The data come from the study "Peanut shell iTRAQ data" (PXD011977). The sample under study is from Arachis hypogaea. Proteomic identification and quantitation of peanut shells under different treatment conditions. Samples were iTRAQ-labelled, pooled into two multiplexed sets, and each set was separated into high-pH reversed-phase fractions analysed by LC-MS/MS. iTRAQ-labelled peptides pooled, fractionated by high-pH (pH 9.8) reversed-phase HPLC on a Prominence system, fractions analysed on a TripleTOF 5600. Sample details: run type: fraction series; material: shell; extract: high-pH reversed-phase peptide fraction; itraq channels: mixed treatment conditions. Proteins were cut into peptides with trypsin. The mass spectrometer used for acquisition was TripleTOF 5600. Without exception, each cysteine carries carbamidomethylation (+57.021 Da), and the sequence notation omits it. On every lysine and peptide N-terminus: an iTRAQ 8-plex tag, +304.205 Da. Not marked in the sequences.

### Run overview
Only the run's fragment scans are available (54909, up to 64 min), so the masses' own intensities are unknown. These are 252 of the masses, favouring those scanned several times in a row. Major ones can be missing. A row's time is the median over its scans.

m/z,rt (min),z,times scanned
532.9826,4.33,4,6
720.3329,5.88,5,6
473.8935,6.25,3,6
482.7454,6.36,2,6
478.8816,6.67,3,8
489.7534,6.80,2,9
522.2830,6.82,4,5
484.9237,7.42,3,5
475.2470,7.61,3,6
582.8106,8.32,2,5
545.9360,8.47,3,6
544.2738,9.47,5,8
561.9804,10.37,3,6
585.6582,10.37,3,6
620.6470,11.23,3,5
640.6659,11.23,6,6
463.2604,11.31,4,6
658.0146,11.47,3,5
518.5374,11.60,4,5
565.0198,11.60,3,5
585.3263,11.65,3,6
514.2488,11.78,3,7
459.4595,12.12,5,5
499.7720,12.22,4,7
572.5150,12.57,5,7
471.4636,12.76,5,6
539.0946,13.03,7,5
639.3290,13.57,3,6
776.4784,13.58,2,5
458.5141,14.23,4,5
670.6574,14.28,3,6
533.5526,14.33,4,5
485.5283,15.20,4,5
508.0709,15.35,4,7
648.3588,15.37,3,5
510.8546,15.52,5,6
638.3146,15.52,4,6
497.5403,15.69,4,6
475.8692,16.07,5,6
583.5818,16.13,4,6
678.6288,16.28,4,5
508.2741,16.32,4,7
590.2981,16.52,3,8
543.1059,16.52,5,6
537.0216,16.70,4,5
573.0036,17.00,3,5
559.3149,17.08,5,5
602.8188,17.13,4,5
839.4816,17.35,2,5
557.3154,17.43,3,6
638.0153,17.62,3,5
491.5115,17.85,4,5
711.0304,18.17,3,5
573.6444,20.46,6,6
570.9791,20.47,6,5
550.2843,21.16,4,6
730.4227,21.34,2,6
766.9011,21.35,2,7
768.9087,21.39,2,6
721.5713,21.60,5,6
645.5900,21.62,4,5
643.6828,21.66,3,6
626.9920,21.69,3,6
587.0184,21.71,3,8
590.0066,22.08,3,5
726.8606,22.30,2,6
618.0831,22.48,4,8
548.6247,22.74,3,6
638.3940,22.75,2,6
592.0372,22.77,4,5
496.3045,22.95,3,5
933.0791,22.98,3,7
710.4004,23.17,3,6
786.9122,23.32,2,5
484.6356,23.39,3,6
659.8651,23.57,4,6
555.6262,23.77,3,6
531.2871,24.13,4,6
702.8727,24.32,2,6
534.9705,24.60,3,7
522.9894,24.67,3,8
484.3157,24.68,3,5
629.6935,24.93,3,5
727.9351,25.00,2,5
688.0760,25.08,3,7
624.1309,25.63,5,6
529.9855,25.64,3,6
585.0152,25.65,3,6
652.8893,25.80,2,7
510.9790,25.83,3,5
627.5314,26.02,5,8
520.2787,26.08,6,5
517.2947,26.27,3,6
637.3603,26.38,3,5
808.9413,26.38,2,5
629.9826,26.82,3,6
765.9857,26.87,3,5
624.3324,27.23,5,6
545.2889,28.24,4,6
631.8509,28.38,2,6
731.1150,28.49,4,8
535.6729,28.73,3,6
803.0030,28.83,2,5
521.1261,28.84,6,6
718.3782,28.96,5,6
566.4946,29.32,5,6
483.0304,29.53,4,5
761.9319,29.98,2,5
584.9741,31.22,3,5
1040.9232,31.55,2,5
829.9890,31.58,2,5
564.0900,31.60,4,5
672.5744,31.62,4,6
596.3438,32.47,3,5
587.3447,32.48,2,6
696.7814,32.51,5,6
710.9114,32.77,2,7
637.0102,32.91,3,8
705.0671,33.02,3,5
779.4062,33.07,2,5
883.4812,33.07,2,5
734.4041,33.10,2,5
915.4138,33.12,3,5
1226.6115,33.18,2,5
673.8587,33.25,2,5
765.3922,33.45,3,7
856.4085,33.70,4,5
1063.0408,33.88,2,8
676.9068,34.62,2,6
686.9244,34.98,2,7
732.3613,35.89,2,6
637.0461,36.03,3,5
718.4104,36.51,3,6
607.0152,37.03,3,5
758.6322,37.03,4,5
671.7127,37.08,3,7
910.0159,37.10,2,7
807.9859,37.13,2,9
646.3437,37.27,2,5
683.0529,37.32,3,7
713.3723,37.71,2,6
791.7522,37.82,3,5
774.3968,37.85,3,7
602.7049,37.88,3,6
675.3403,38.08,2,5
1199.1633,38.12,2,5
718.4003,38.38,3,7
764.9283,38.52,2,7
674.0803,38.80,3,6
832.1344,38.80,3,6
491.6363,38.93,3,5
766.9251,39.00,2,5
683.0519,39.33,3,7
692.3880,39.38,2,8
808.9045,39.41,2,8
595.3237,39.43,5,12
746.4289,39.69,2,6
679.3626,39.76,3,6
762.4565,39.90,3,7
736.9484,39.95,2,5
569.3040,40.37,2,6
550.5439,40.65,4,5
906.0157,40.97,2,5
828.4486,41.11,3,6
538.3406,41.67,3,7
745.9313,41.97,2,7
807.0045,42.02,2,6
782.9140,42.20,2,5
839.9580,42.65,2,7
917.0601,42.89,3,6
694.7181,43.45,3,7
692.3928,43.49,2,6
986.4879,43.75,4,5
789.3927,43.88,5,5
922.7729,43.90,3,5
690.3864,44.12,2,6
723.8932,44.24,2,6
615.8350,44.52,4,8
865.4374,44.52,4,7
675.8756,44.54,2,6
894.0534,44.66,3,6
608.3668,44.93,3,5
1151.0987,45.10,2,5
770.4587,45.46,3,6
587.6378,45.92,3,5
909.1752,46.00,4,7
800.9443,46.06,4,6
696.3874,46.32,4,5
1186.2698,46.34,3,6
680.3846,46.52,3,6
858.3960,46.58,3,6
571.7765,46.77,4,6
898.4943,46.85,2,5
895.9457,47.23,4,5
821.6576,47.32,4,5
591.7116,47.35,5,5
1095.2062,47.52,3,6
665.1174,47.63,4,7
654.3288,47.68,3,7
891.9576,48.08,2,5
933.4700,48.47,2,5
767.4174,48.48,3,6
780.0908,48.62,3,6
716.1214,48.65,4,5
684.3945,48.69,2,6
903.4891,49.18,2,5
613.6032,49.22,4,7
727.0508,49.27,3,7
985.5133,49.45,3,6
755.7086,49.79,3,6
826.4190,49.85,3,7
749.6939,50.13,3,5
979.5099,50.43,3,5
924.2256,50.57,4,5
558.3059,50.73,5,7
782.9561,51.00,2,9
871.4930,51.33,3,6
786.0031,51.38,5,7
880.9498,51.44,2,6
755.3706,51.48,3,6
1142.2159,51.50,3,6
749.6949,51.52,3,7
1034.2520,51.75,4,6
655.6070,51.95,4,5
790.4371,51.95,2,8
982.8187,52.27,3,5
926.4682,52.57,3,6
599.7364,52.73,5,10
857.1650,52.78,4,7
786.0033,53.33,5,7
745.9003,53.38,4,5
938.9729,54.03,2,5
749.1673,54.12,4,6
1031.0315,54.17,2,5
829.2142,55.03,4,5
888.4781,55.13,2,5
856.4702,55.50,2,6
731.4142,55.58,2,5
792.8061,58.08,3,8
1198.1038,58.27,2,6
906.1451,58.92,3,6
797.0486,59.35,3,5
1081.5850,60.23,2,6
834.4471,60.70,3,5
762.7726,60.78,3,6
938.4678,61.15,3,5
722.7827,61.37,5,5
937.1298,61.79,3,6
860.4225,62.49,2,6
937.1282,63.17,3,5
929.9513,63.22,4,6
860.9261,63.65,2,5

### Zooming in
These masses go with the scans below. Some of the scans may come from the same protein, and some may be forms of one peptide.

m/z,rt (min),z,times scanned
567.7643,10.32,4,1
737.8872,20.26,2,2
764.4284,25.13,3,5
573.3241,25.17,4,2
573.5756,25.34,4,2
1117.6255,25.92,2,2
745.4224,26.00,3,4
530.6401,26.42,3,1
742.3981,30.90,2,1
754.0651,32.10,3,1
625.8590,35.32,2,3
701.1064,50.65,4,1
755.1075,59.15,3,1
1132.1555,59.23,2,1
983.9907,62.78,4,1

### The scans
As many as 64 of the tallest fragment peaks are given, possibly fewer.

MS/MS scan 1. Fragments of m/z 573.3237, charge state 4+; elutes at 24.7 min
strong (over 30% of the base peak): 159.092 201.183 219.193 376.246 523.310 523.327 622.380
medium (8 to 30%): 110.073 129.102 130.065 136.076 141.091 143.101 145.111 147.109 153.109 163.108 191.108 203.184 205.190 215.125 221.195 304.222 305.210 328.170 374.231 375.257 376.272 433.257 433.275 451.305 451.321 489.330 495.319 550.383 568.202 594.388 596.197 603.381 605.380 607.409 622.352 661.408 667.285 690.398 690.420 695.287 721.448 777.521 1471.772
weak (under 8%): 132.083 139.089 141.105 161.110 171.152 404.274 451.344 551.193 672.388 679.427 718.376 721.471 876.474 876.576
Peak identities:
m/z 451.321: y1 +K
m/z 550.383: y2 +V
m/z 607.409: y3 +G
m/z 777.521: y5 +GL
m/z 876.576: y6 +V
m/z 376.246: b1 +A
m/z 523.310: b2 +F
m/z 622.380: b3 +V
m/z 721.448: b4 +V
m/z 495.319: a2
m/z 594.388: a3
m/z 110.073: imm(H)
m/z 305.210: tag ion
Peptide candidates: {"AFVVVGDNNGHVGLGVK": 0.99}

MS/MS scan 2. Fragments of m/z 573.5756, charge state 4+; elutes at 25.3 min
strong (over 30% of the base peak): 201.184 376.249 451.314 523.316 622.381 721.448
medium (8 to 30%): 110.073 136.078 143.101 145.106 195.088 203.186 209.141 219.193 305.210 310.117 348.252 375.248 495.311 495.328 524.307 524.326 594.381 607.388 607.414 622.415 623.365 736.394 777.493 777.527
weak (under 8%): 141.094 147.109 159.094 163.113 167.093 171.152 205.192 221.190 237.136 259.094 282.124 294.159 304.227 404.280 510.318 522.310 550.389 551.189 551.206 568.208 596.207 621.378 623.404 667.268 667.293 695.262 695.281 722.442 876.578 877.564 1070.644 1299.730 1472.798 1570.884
Relative to scan 1, this peptide measures about 1.01 Da heavier. Shared peaks include that scan's b2, b3, b4, y1, y2, y3, y5 and y6.
Peak identities:
m/z 451.314: y1 +K
m/z 550.389: y2 +V
m/z 607.414: y3 +G
m/z 777.527: y5 +GL
m/z 876.578: y6 +V
m/z 1070.644: y8 +GH
m/z 1299.730: y10 +NN(deam)
m/z 736.394: y12++ +GD
m/z 376.249: b1 +A
m/z 523.316: b2 +F
m/z 622.381: b3 +V
m/z 721.448: b4 +V
m/z 348.252: a1
m/z 495.328: a2
m/z 594.381: a3
m/z 167.093: int(GH-CO)
m/z 195.088: int(GH)
m/z 209.141: int(HV-CO)
m/z 237.136: int(HV)
m/z 110.073: imm(H)
m/z 305.210: tag ion
Peptide candidates: {"AFVVVGDNN(deam)GHVGLGVK": 0.75, "AFVVVGDN(deam)NGHVGLGVK": 0.15}
These differ only in where the modification sits.

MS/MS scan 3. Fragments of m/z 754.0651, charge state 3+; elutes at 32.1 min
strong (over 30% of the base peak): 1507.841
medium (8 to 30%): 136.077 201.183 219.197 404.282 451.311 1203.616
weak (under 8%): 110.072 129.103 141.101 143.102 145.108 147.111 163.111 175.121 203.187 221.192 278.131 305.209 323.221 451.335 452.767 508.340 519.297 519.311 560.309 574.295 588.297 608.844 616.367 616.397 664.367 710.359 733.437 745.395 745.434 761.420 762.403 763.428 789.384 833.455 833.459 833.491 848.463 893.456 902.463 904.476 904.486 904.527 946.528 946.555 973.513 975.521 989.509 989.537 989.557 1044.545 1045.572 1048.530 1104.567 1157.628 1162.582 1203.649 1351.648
Peak identities:
m/z 175.121: y1 +R
m/z 560.309: y5
m/z 789.384: y7 +ND
m/z 902.463: y8 +L
m/z 973.513: y9 +A
m/z 1044.545: y10 +A
m/z 1157.628: y11 +L
m/z 833.459: b6
Peptide candidates: {"TGEVAAAAQLAALNDSAINR": 0.90}

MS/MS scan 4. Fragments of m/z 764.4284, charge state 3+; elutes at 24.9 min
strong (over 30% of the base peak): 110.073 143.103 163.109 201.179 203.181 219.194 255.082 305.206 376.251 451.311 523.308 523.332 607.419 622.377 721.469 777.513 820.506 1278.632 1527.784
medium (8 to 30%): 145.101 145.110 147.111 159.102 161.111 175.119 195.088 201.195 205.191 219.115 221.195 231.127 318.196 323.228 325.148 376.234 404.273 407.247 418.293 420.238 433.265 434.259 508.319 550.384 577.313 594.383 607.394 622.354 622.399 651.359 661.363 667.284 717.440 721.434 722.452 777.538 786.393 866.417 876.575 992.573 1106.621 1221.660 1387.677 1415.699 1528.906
Relative to scan 1, the neutral mass is about 1.00 Da heavier. Recurring here: scan 1's b1, b2, b3, y1, y2, y3, y5 and y6.
Peak identities:
m/z 451.311: y1 +K
m/z 550.384: y2 +V
m/z 607.419: y3 +G
m/z 777.513: y5 +GL
m/z 876.575: y6 +V
m/z 376.251: b1 +A
m/z 523.308: b2 +F
m/z 622.377: b3 +V
m/z 721.469: b4 +V
m/z 992.573: b7 +VGD
m/z 1106.621: b8 +N
m/z 1221.660: b9 +N(deam)
m/z 1415.699: b11 +GH
m/z 594.383: a3
m/z 110.073: imm(H)
Peptide candidates: {"AFVVVGDNN(deam)GHVGLGVK": 0.85}

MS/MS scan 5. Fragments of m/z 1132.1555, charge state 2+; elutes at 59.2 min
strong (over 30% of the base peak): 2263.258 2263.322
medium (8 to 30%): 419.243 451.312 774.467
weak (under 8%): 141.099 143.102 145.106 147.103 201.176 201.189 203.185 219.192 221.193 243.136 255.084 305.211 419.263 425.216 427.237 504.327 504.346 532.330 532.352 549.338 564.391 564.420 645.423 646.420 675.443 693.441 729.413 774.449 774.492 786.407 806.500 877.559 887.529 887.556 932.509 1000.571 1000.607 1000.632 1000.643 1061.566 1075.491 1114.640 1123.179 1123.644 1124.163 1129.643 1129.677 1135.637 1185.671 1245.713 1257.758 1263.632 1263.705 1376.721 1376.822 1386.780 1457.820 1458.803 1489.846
Peak identities:
m/z 451.312: y1 +K
m/z 693.441: y3 +EL
m/z 877.559: y5 +AI
m/z 1263.705: y8 +EQE
m/z 419.263: b1 +N
m/z 532.330: b2 +I
m/z 645.423: b3 +L
m/z 774.467: b4 +E
m/z 887.556: b5 +L
m/z 1000.632: b6 +I
m/z 1129.677: b7 +E
m/z 1257.758: b8 +Q
m/z 1386.780: b9 +E
m/z 1457.820: b10 +A
m/z 675.443: y3-H2O
m/z 1245.713: y8-H2O
m/z 504.346: a2
m/z 1123.179: prec-H2O++
m/z 1123.644: prec-NH3++
m/z 305.211: tag ion
Peptide candidates: {"NILELIEQEAIELK": 0.99}

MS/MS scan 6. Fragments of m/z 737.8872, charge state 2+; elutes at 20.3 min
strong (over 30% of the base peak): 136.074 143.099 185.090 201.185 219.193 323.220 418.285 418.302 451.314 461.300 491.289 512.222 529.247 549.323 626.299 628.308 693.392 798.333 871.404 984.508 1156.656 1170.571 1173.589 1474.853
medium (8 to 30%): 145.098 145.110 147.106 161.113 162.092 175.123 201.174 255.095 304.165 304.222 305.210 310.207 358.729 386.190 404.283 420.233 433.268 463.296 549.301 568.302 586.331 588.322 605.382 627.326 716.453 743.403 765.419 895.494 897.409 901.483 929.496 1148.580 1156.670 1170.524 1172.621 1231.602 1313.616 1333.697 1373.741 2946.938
Peak identities:
m/z 304.165: y2 +ER
m/z 871.404: y7
m/z 984.508: y8 +L
m/z 491.289: b1 +W
m/z 895.494: b5
m/z 463.296: a1
m/z 305.210: tag ion
Peptide candidates: {"WLPHGFEER": 0.50}

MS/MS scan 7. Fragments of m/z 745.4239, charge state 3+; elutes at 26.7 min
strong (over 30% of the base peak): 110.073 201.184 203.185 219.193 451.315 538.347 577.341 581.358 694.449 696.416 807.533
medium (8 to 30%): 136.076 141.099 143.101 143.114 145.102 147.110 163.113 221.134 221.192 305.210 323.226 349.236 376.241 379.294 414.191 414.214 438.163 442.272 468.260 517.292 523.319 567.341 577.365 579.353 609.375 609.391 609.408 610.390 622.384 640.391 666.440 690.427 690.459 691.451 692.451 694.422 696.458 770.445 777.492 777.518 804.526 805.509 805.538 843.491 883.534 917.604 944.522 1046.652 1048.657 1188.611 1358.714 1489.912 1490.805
Peak identities:
m/z 451.315: y1 +K
m/z 538.347: y2 +S
m/z 609.391: y3 +A
m/z 696.416: y4 +S
m/z 692.451: y8++
m/z 305.210: tag ion
Peptide candidates: {"MSDRGKAIASASK": 0.25, "AFVVVGDGN(deam)GHVGLGVK": 0.15}

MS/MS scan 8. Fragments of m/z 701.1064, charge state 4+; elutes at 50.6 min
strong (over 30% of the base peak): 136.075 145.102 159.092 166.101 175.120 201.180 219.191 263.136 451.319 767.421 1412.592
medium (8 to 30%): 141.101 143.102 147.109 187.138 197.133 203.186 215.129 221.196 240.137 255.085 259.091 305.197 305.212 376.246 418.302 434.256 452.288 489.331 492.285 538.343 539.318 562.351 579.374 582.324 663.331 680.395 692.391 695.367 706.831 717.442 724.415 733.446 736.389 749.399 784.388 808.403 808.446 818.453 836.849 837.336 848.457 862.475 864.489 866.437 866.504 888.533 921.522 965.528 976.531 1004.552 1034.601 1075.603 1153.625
Peak identities:
m/z 451.319: y1 +K
m/z 538.343: y2 +S
m/z 808.403: b5
m/z 1034.601: b7 +II
m/z 159.092: imm(W)
m/z 305.212: tag ion
Peptide candidates: {"MASVDIIPAALWN(deam)DMENSSK": 0.10, "MASVDIIPAALWNDMENSSK as its M+1 isotope": 0.10, "MASVDIIPAALWNDMEN(deam)SSK": 0.05, "LMSPPPQQTSLSCEM(ox)QSQK": 0.05}

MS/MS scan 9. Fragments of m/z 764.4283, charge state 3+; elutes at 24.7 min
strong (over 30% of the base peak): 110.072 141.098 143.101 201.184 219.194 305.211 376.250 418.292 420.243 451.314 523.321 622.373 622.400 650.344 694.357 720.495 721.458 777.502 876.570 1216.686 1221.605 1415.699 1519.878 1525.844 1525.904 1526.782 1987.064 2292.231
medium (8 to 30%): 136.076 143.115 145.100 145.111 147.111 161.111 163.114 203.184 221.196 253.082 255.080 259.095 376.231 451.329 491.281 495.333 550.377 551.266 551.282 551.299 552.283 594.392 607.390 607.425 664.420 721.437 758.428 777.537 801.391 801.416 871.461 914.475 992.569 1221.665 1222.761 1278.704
Same precursor as scan 4 and at about the same time. Recurring here: scan 4's b4, b7, b9, b11, y1, y2, y5 and y6.
Peak identities:
m/z 451.314: y1 +K
m/z 550.377: y2 +V
m/z 720.495: y4 +LG
m/z 777.502: y5 +G
m/z 876.570: y6 +V
m/z 376.250: b1 +A
m/z 523.321: b2 +F
m/z 721.458: b4 +VV
m/z 992.569: b7 +VGD
m/z 1221.665: b9 +NN(deam)
m/z 1415.699: b11 +GH
m/z 871.461: b15++
m/z 594.392: a3
m/z 758.428: prec-H2O+++
m/z 110.072: imm(H)
m/z 305.211: tag ion
Peptide candidates: {"AFVVVGDNN(deam)GHVGLGVK": 0.85, "AFVVVGDN(deam)NGHVGLGVK": 0.10}
These differ only in where the modification sits.

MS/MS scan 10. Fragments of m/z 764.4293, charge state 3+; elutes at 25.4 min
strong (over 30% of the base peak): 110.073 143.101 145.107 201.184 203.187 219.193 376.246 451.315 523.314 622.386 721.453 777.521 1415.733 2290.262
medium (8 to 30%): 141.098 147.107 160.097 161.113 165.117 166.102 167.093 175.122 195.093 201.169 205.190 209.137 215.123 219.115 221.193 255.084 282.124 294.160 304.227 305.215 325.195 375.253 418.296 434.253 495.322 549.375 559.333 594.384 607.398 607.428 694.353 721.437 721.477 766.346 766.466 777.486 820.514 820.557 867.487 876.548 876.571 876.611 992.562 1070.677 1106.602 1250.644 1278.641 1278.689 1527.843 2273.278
Same precursor as scan 4. Recurring here: that scan's b2, b3, b4, b7, b8, y1, y5 and y6.
Peak identities:
m/z 451.315: y1 +K
m/z 607.398: y3 +GV
m/z 777.521: y5 +GL
m/z 876.571: y6 +V
m/z 1070.677: y8 +GH
m/z 376.246: b1 +A
m/z 523.314: b2 +F
m/z 622.386: b3 +V
m/z 721.453: b4 +V
m/z 820.514: b5 +V
m/z 992.562: b7 +GD
m/z 1106.602: b8 +N
m/z 1278.641: b10 +N(deam)G
m/z 1415.733: b11 +H
m/z 495.322: a2
m/z 594.384: a3
m/z 110.073: imm(H)
Peptide candidates: {"AFVVVGDNN(deam)GHVGLGVK": 0.90}

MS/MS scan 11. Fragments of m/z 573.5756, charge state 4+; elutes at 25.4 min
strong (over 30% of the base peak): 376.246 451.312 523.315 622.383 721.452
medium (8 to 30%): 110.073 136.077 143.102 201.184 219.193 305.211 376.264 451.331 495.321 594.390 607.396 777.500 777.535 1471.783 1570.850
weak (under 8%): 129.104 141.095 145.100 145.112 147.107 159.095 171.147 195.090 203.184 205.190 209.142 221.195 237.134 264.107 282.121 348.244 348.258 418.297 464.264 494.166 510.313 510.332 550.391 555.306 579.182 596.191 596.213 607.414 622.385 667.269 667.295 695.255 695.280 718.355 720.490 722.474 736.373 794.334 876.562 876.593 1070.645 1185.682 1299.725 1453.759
The same neutral mass as scan 10, at another charge and at about the same time. The peaks in common include that scan's b1, b2, b3, b4 and y1.
Peak identities:
m/z 451.312: y1 +K
m/z 550.391: y2 +V
m/z 607.414: y3 +G
m/z 720.490: y4 +L
m/z 777.500: y5 +G
m/z 876.593: y6 +V
m/z 1070.645: y8 +GH
m/z 1185.682: y9 +N(deam)
m/z 1299.725: y10 +N
m/z 1471.783: y12 +GD
m/z 1570.850: y13 +V
m/z 376.246: b1 +A
m/z 523.315: b2 +F
m/z 622.385: b3 +V
m/z 721.452: b4 +V
m/z 1453.759: y12-H2O
m/z 348.258: a1
m/z 495.321: a2
m/z 594.390: a3
m/z 237.134: int(HV)
m/z 110.073: imm(H)
m/z 305.211: tag ion
Peptide candidates: {"AFVVVGDNN(deam)GHVGLGVK": 0.90}

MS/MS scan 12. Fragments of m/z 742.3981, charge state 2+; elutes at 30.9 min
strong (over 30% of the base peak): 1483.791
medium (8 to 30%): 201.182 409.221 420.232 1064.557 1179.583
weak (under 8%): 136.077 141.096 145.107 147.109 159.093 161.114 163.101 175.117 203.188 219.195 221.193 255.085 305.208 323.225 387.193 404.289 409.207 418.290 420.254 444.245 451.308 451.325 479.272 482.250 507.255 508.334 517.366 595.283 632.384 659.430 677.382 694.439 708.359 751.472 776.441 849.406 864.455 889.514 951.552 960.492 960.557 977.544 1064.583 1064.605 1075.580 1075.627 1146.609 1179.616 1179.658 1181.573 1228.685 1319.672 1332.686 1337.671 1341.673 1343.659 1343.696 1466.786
Peak identities:
m/z 175.117: y1 +R
m/z 409.221: y3 +SF
m/z 595.283: y5 +AN(deam)
m/z 708.359: y6 +I
m/z 864.455: y8 +GV
m/z 977.544: y9 +L
m/z 1064.583: y10 +S
m/z 420.232: b1 +D
m/z 677.382: b4 +SLG
m/z 776.441: b5 +V
m/z 889.514: b6 +I
m/z 960.557: b7 +A
m/z 1075.580: b8 +N(deam)
m/z 960.492: y9-NH3
m/z 479.272: a2
m/z 1483.791: prec
m/z 305.208: tag ion
Peptide candidates: {"DSLGVIAN(deam)SFR": 0.99}

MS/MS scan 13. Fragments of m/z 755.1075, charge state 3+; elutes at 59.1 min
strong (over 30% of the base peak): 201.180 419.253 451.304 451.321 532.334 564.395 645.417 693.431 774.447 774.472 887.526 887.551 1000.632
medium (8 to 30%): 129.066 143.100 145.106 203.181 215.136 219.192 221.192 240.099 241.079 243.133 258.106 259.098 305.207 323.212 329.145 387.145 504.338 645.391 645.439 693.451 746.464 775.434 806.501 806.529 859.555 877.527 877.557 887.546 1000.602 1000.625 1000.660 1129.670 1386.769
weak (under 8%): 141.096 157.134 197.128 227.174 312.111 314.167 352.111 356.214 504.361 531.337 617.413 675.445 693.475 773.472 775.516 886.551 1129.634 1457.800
Same neutral mass as scan 5, at another charge and at about the same time. Shared peaks include scan 5's b5, b6, b7, b9, b10, y1, y3 and y5.
Peak identities:
m/z 451.321: y1 +K
m/z 564.395: y2 +L
m/z 693.451: y3 +E
m/z 806.529: y4 +I
m/z 877.557: y5 +A
m/z 419.253: b1 +N
m/z 532.334: b2 +I
m/z 645.417: b3 +L
m/z 774.472: b4 +E
m/z 887.551: b5 +L
m/z 1000.632: b6 +I
m/z 1129.670: b7 +E
m/z 1386.769: b9 +QE
m/z 1457.800: b10 +A
m/z 675.445: y3-H2O
m/z 859.555: y5-H2O
m/z 504.338: a2
m/z 617.413: a3
m/z 746.464: a4
m/z 215.136: int(LE-CO)
m/z 227.174: int(IL)
m/z 240.099: int(EQ-H2O)
m/z 243.133: int(LE)
m/z 258.106: int(EQ)
m/z 314.167: int(EAI)
m/z 329.145: int(QEA)
m/z 356.214: int(ILE)
m/z 387.145: int(EQE)
Peptide candidates: {"NILELIEQEAIELK": 0.99}

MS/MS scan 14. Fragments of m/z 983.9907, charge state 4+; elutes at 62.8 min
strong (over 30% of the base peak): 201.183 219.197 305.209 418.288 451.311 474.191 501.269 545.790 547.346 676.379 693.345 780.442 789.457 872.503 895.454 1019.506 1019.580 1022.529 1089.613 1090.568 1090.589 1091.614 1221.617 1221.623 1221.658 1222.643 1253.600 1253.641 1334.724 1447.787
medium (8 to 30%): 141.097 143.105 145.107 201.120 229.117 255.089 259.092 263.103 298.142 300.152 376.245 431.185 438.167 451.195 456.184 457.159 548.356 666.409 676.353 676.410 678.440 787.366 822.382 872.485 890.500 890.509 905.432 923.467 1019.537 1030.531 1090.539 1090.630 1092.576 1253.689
Peak identities:
m/z 451.311: y1 +K
m/z 666.409: y3 +SQ
m/z 780.442: y4 +N
m/z 1253.641: y8
m/z 418.288: b1 +L
m/z 547.346: b2 +E
m/z 676.379: b3 +E
m/z 789.457: b4 +L
m/z 890.509: b5 +T
m/z 1019.537: b6 +E
m/z 1090.589: b7 +A
m/z 1221.623: b8 +M
m/z 1334.724: b9 +L
m/z 1447.787: b10 +L
m/z 872.503: b5-H2O
m/z 300.152: int(LAD)
m/z 305.209: tag ion
Peptide candidates: {"LEELTEAMLLADIEQDTVDFVPNFDNSQK": 0.90}

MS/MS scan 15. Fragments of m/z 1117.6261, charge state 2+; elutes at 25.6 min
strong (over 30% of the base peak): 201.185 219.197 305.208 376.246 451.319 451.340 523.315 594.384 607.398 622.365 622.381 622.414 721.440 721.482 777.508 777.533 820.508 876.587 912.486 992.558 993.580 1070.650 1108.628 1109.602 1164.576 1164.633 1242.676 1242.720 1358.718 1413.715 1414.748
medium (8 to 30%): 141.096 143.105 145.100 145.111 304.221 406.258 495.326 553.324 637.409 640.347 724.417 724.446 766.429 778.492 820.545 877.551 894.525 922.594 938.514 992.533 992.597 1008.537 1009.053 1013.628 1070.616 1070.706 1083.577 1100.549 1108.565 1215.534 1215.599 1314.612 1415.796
Peak identities:
m/z 451.319: y1 +K
m/z 607.398: y3 +GV
m/z 777.508: y5 +GL
m/z 876.587: y6 +V
m/z 1013.628: y7 +H
m/z 1070.650: y8 +G
m/z 1242.720: y10 +GN(deam)
m/z 1414.748: y12 +GD
m/z 376.246: b1 +A
m/z 523.315: b2 +F
m/z 622.381: b3 +V
m/z 721.440: b4 +V
m/z 820.508: b5 +V
m/z 877.551: b6 +G
m/z 992.558: b7 +D
m/z 1164.633: b9 +GN(deam)
m/z 1358.718: b11 +GH
m/z 495.326: a2
m/z 594.384: a3
m/z 1108.628: prec-H2O++
m/z 305.208: tag ion
Peptide candidates: {"AFVVVGDGN(deam)GHVGLGVK": 0.98}

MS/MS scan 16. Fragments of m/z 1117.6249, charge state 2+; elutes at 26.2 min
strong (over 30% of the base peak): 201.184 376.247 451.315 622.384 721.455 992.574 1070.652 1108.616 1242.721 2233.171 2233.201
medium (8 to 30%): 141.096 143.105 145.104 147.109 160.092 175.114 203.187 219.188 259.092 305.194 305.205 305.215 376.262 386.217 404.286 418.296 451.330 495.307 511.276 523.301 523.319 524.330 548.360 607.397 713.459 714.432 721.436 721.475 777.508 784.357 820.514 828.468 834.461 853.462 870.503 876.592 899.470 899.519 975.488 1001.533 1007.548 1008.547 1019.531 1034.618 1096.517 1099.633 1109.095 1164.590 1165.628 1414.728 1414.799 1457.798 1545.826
The same precursor as scan 15. Recurring here: that scan's b5, b7, y1, y3, y5, y6, y8 and y10.
Peak identities:
m/z 451.315: y1 +K
m/z 607.397: y3 +GV
m/z 777.508: y5 +GL
m/z 876.592: y6 +V
m/z 1070.652: y8 +GH
m/z 1242.721: y10 +GN(deam)
m/z 376.247: b1 +A
m/z 523.319: b2 +F
m/z 622.384: b3 +V
m/z 721.455: b4 +V
m/z 820.514: b5 +V
m/z 992.574: b7 +GD
m/z 1457.798: b12
m/z 1108.616: prec-H2O++
Peptide candidates: {"AFVVVGDGN(deam)GHVGLGVK": 0.90}

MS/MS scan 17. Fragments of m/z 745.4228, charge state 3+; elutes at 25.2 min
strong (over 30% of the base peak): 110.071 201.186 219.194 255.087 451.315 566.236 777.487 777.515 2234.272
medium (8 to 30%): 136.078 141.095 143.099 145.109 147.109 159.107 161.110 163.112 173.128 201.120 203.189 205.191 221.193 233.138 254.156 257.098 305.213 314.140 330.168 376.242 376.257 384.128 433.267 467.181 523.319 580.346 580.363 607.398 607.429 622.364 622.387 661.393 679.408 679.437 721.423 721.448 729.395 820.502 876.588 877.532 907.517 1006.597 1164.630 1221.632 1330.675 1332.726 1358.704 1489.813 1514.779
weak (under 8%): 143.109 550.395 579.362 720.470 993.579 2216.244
The same neutral mass as scan 15, at another charge and at about the same time. Shared peaks include that scan's b4, b6, b9, b11, y1, y3, y5 and y6.
Peak identities:
m/z 451.315: y1 +K
m/z 550.395: y2 +V
m/z 607.398: y3 +G
m/z 777.515: y5 +GL
m/z 876.588: y6 +V
m/z 376.257: b1 +A
m/z 523.319: b2 +F
m/z 622.387: b3 +V
m/z 721.448: b4 +V
m/z 877.532: b6 +VG
m/z 1164.630: b9 +DGN(deam)
m/z 1221.632: b10 +G
m/z 1358.704: b11 +H
m/z 729.395: b12++ +V
m/z 1514.779: b13 +G
m/z 2234.272: prec
m/z 110.071: imm(H)
m/z 305.213: tag ion
Peptide candidates: {"AFVVVGDGN(deam)GHVGLGVK": 0.95}

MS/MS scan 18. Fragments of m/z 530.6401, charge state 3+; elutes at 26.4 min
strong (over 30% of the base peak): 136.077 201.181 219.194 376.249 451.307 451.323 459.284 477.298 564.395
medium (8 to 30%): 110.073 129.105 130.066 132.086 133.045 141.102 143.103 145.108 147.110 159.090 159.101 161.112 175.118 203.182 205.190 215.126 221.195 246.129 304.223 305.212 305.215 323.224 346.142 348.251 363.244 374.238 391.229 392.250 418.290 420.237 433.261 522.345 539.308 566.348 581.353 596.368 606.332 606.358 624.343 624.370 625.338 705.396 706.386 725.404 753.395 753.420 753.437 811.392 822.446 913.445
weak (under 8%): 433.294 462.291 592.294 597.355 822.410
Peak identities:
m/z 451.323: y1 +K
m/z 564.395: y2 +L
m/z 376.249: b1 +A
m/z 477.298: b2 +T
m/z 624.370: b3 +F
m/z 753.420: b4 +E
m/z 913.445: b5 +C
m/z 459.284: b2-H2O
m/z 606.358: b3-H2O
m/z 348.251: a1
m/z 596.368: a3
m/z 133.045: imm(C(cam))
m/z 305.215: tag ion
Peptide candidates: {"ATFECLLK": 0.99}

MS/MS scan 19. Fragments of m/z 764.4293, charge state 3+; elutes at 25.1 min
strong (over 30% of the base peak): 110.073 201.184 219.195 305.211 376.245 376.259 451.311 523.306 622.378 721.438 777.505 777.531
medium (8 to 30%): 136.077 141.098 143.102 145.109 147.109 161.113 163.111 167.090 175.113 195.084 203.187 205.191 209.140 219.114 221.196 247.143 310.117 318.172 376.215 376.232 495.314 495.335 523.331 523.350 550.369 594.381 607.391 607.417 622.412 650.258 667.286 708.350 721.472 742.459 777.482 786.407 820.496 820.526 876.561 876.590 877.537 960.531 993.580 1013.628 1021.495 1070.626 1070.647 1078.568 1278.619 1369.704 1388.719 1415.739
Same precursor as scan 10 and at about the same time. The peaks in common include scan 10's b2, b3, b4, b5, b11, y1, y5 and y6.
Peak identities:
m/z 451.311: y1 +K
m/z 607.417: y3 +GV
m/z 777.505: y5 +GL
m/z 876.590: y6 +V
m/z 1013.628: y7 +H
m/z 1070.647: y8 +G
m/z 376.245: b1 +A
m/z 523.306: b2 +F
m/z 622.378: b3 +V
m/z 721.438: b4 +V
m/z 820.526: b5 +V
m/z 877.537: b6 +G
m/z 1415.739: b11
m/z 708.350: b11++
m/z 786.407: b13++ +VG
m/z 495.314: a2
m/z 594.381: a3
m/z 110.073: imm(H)
m/z 305.211: tag ion
Peptide candidates: {"AFVVVGDNN(deam)GHVGLGVK": 0.80, "AFVVVGDN(deam)NGHVGLGVK": 0.15}
These differ only in where the modification sits.

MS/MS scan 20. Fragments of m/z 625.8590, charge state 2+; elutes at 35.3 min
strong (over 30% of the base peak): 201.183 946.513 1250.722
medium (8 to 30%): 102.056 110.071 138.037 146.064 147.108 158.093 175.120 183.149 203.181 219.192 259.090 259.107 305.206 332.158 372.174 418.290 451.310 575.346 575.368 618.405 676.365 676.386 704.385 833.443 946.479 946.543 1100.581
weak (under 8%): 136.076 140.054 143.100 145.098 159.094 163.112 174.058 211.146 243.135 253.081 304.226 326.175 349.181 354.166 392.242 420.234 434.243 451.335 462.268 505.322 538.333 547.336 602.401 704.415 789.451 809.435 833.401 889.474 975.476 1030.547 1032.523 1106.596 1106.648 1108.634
Peak identities:
m/z 175.120: y1 +R
m/z 349.181: y3 +SS
m/z 462.268: y4 +L
m/z 575.346: y5 +L
m/z 704.385: y6 +E
m/z 833.443: y7 +E
m/z 418.290: b1 +L
m/z 547.336: b2 +E
m/z 676.386: b3 +E
m/z 789.451: b4 +L
m/z 158.093: y1-NH3
m/z 332.158: y3-NH3
m/z 1250.722: prec
Peptide candidates: {"LEELLSSR": 0.99}

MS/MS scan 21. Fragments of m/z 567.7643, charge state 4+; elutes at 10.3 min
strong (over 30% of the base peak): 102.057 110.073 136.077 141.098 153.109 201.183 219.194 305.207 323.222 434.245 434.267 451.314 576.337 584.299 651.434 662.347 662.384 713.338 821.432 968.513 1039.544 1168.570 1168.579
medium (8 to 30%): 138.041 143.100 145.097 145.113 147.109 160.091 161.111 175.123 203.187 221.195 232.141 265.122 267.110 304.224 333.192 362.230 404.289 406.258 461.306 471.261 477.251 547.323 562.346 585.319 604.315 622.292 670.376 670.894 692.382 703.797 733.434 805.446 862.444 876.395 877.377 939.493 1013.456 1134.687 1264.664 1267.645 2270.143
Peak identities:
m/z 232.141: y2 +GR
m/z 333.192: y3 +T
m/z 584.299: y5 +NH
m/z 713.338: y6 +E
m/z 876.395: y7 +Y
m/z 1013.456: y8 +H
m/z 703.797: y11++ +YTE
m/z 862.444: b5
m/z 406.258: a1
m/z 110.073: imm(H)
m/z 136.077: imm(Y)
Peptide candidates: {"ELDAEYTEHYENHTGR": 0.90}

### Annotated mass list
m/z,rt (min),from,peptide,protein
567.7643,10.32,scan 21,ELDAEYTEHYENHTGR,Glycosyltransferase (A0A445DQH5)
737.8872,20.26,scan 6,WLPHGFEER (only a guess),"Glycosyltransferase (A0A445DQH5), if the peptide is right"
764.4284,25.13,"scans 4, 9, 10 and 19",AFVVVGDNN(deam)GHVGLGVK,a variant or close relative of Small ribosomal subunit protein uS5 (A0A445E7V8)
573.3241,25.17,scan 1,AFVVVGDNNGHVGLGVK,a variant or close relative of Small ribosomal subunit protein uS5 (A0A445E7V8)
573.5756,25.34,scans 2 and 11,AFVVVGDNN(deam)GHVGLGVK,a variant or close relative of Small ribosomal subunit protein uS5 (A0A445E7V8)
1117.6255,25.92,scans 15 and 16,AFVVVGDGN(deam)GHVGLGVK,Small ribosomal subunit protein uS5 (A0A445E7V8)
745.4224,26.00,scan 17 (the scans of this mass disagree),AFVVVGDGN(deam)GHVGLGVK,Small ribosomal subunit protein uS5 (A0A445E7V8)
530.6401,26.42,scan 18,ATFECLLK,Small ribosomal subunit protein uS5 (A0A445E7V8)
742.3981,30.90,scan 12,DSLGVIAN(deam)SFR,Glycosyltransferase (A0A445DQH5)
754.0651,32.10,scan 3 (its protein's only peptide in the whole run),TGEVAAAAQLAALNDSAINR,PUM-HD domain-containing protein (A0A444YCV7) (rests on one peptide)
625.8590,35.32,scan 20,LEELLSSR,"DNA gyrase subunit A, chloroplastic/mitochondrial (A0A445B1K5)"
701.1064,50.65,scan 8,MASVDIIPAALWN(deam)DMENSSK (only a guess),"DNA gyrase subunit A, chloroplastic/mitochondrial (A0A445B1K5), if the peptide is right"
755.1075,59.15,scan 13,NILELIEQEAIELK,"DNA gyrase subunit A, chloroplastic/mitochondrial (A0A445B1K5)"
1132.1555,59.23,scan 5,NILELIEQEAIELK,"DNA gyrase subunit A, chloroplastic/mitochondrial (A0A445B1K5)"
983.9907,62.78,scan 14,LEELTEAMLLADIEQDTVDFVPNFDNSQK,"DNA gyrase subunit A, chloroplastic/mitochondrial (A0A445B1K5)"

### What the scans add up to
- Scans 1, 2, 4, 9, 10, 11, 15, 16, 17, 18 and 19: 3 peptides of Small ribosomal subunit protein uS5 (Ahy_A02g005645, A0A445E7V8) or of its close relatives.
- Scans 5, 13, 14 and 20: 3 peptides of DNA gyrase subunit A, chloroplastic/mitochondrial (Ahy_A10g047099, A0A445B1K5). These scans cover residues 220-248, 549-556 and 558-571 of its 945 residues. Scan 8 may belong here too.
- Scans 12 and 21: 2 peptides of Glycosyltransferase (Ahy_A03g011357, A0A445DQH5). These scans cover residues 226-252 of its 510 residues. Scan 6 may belong here too.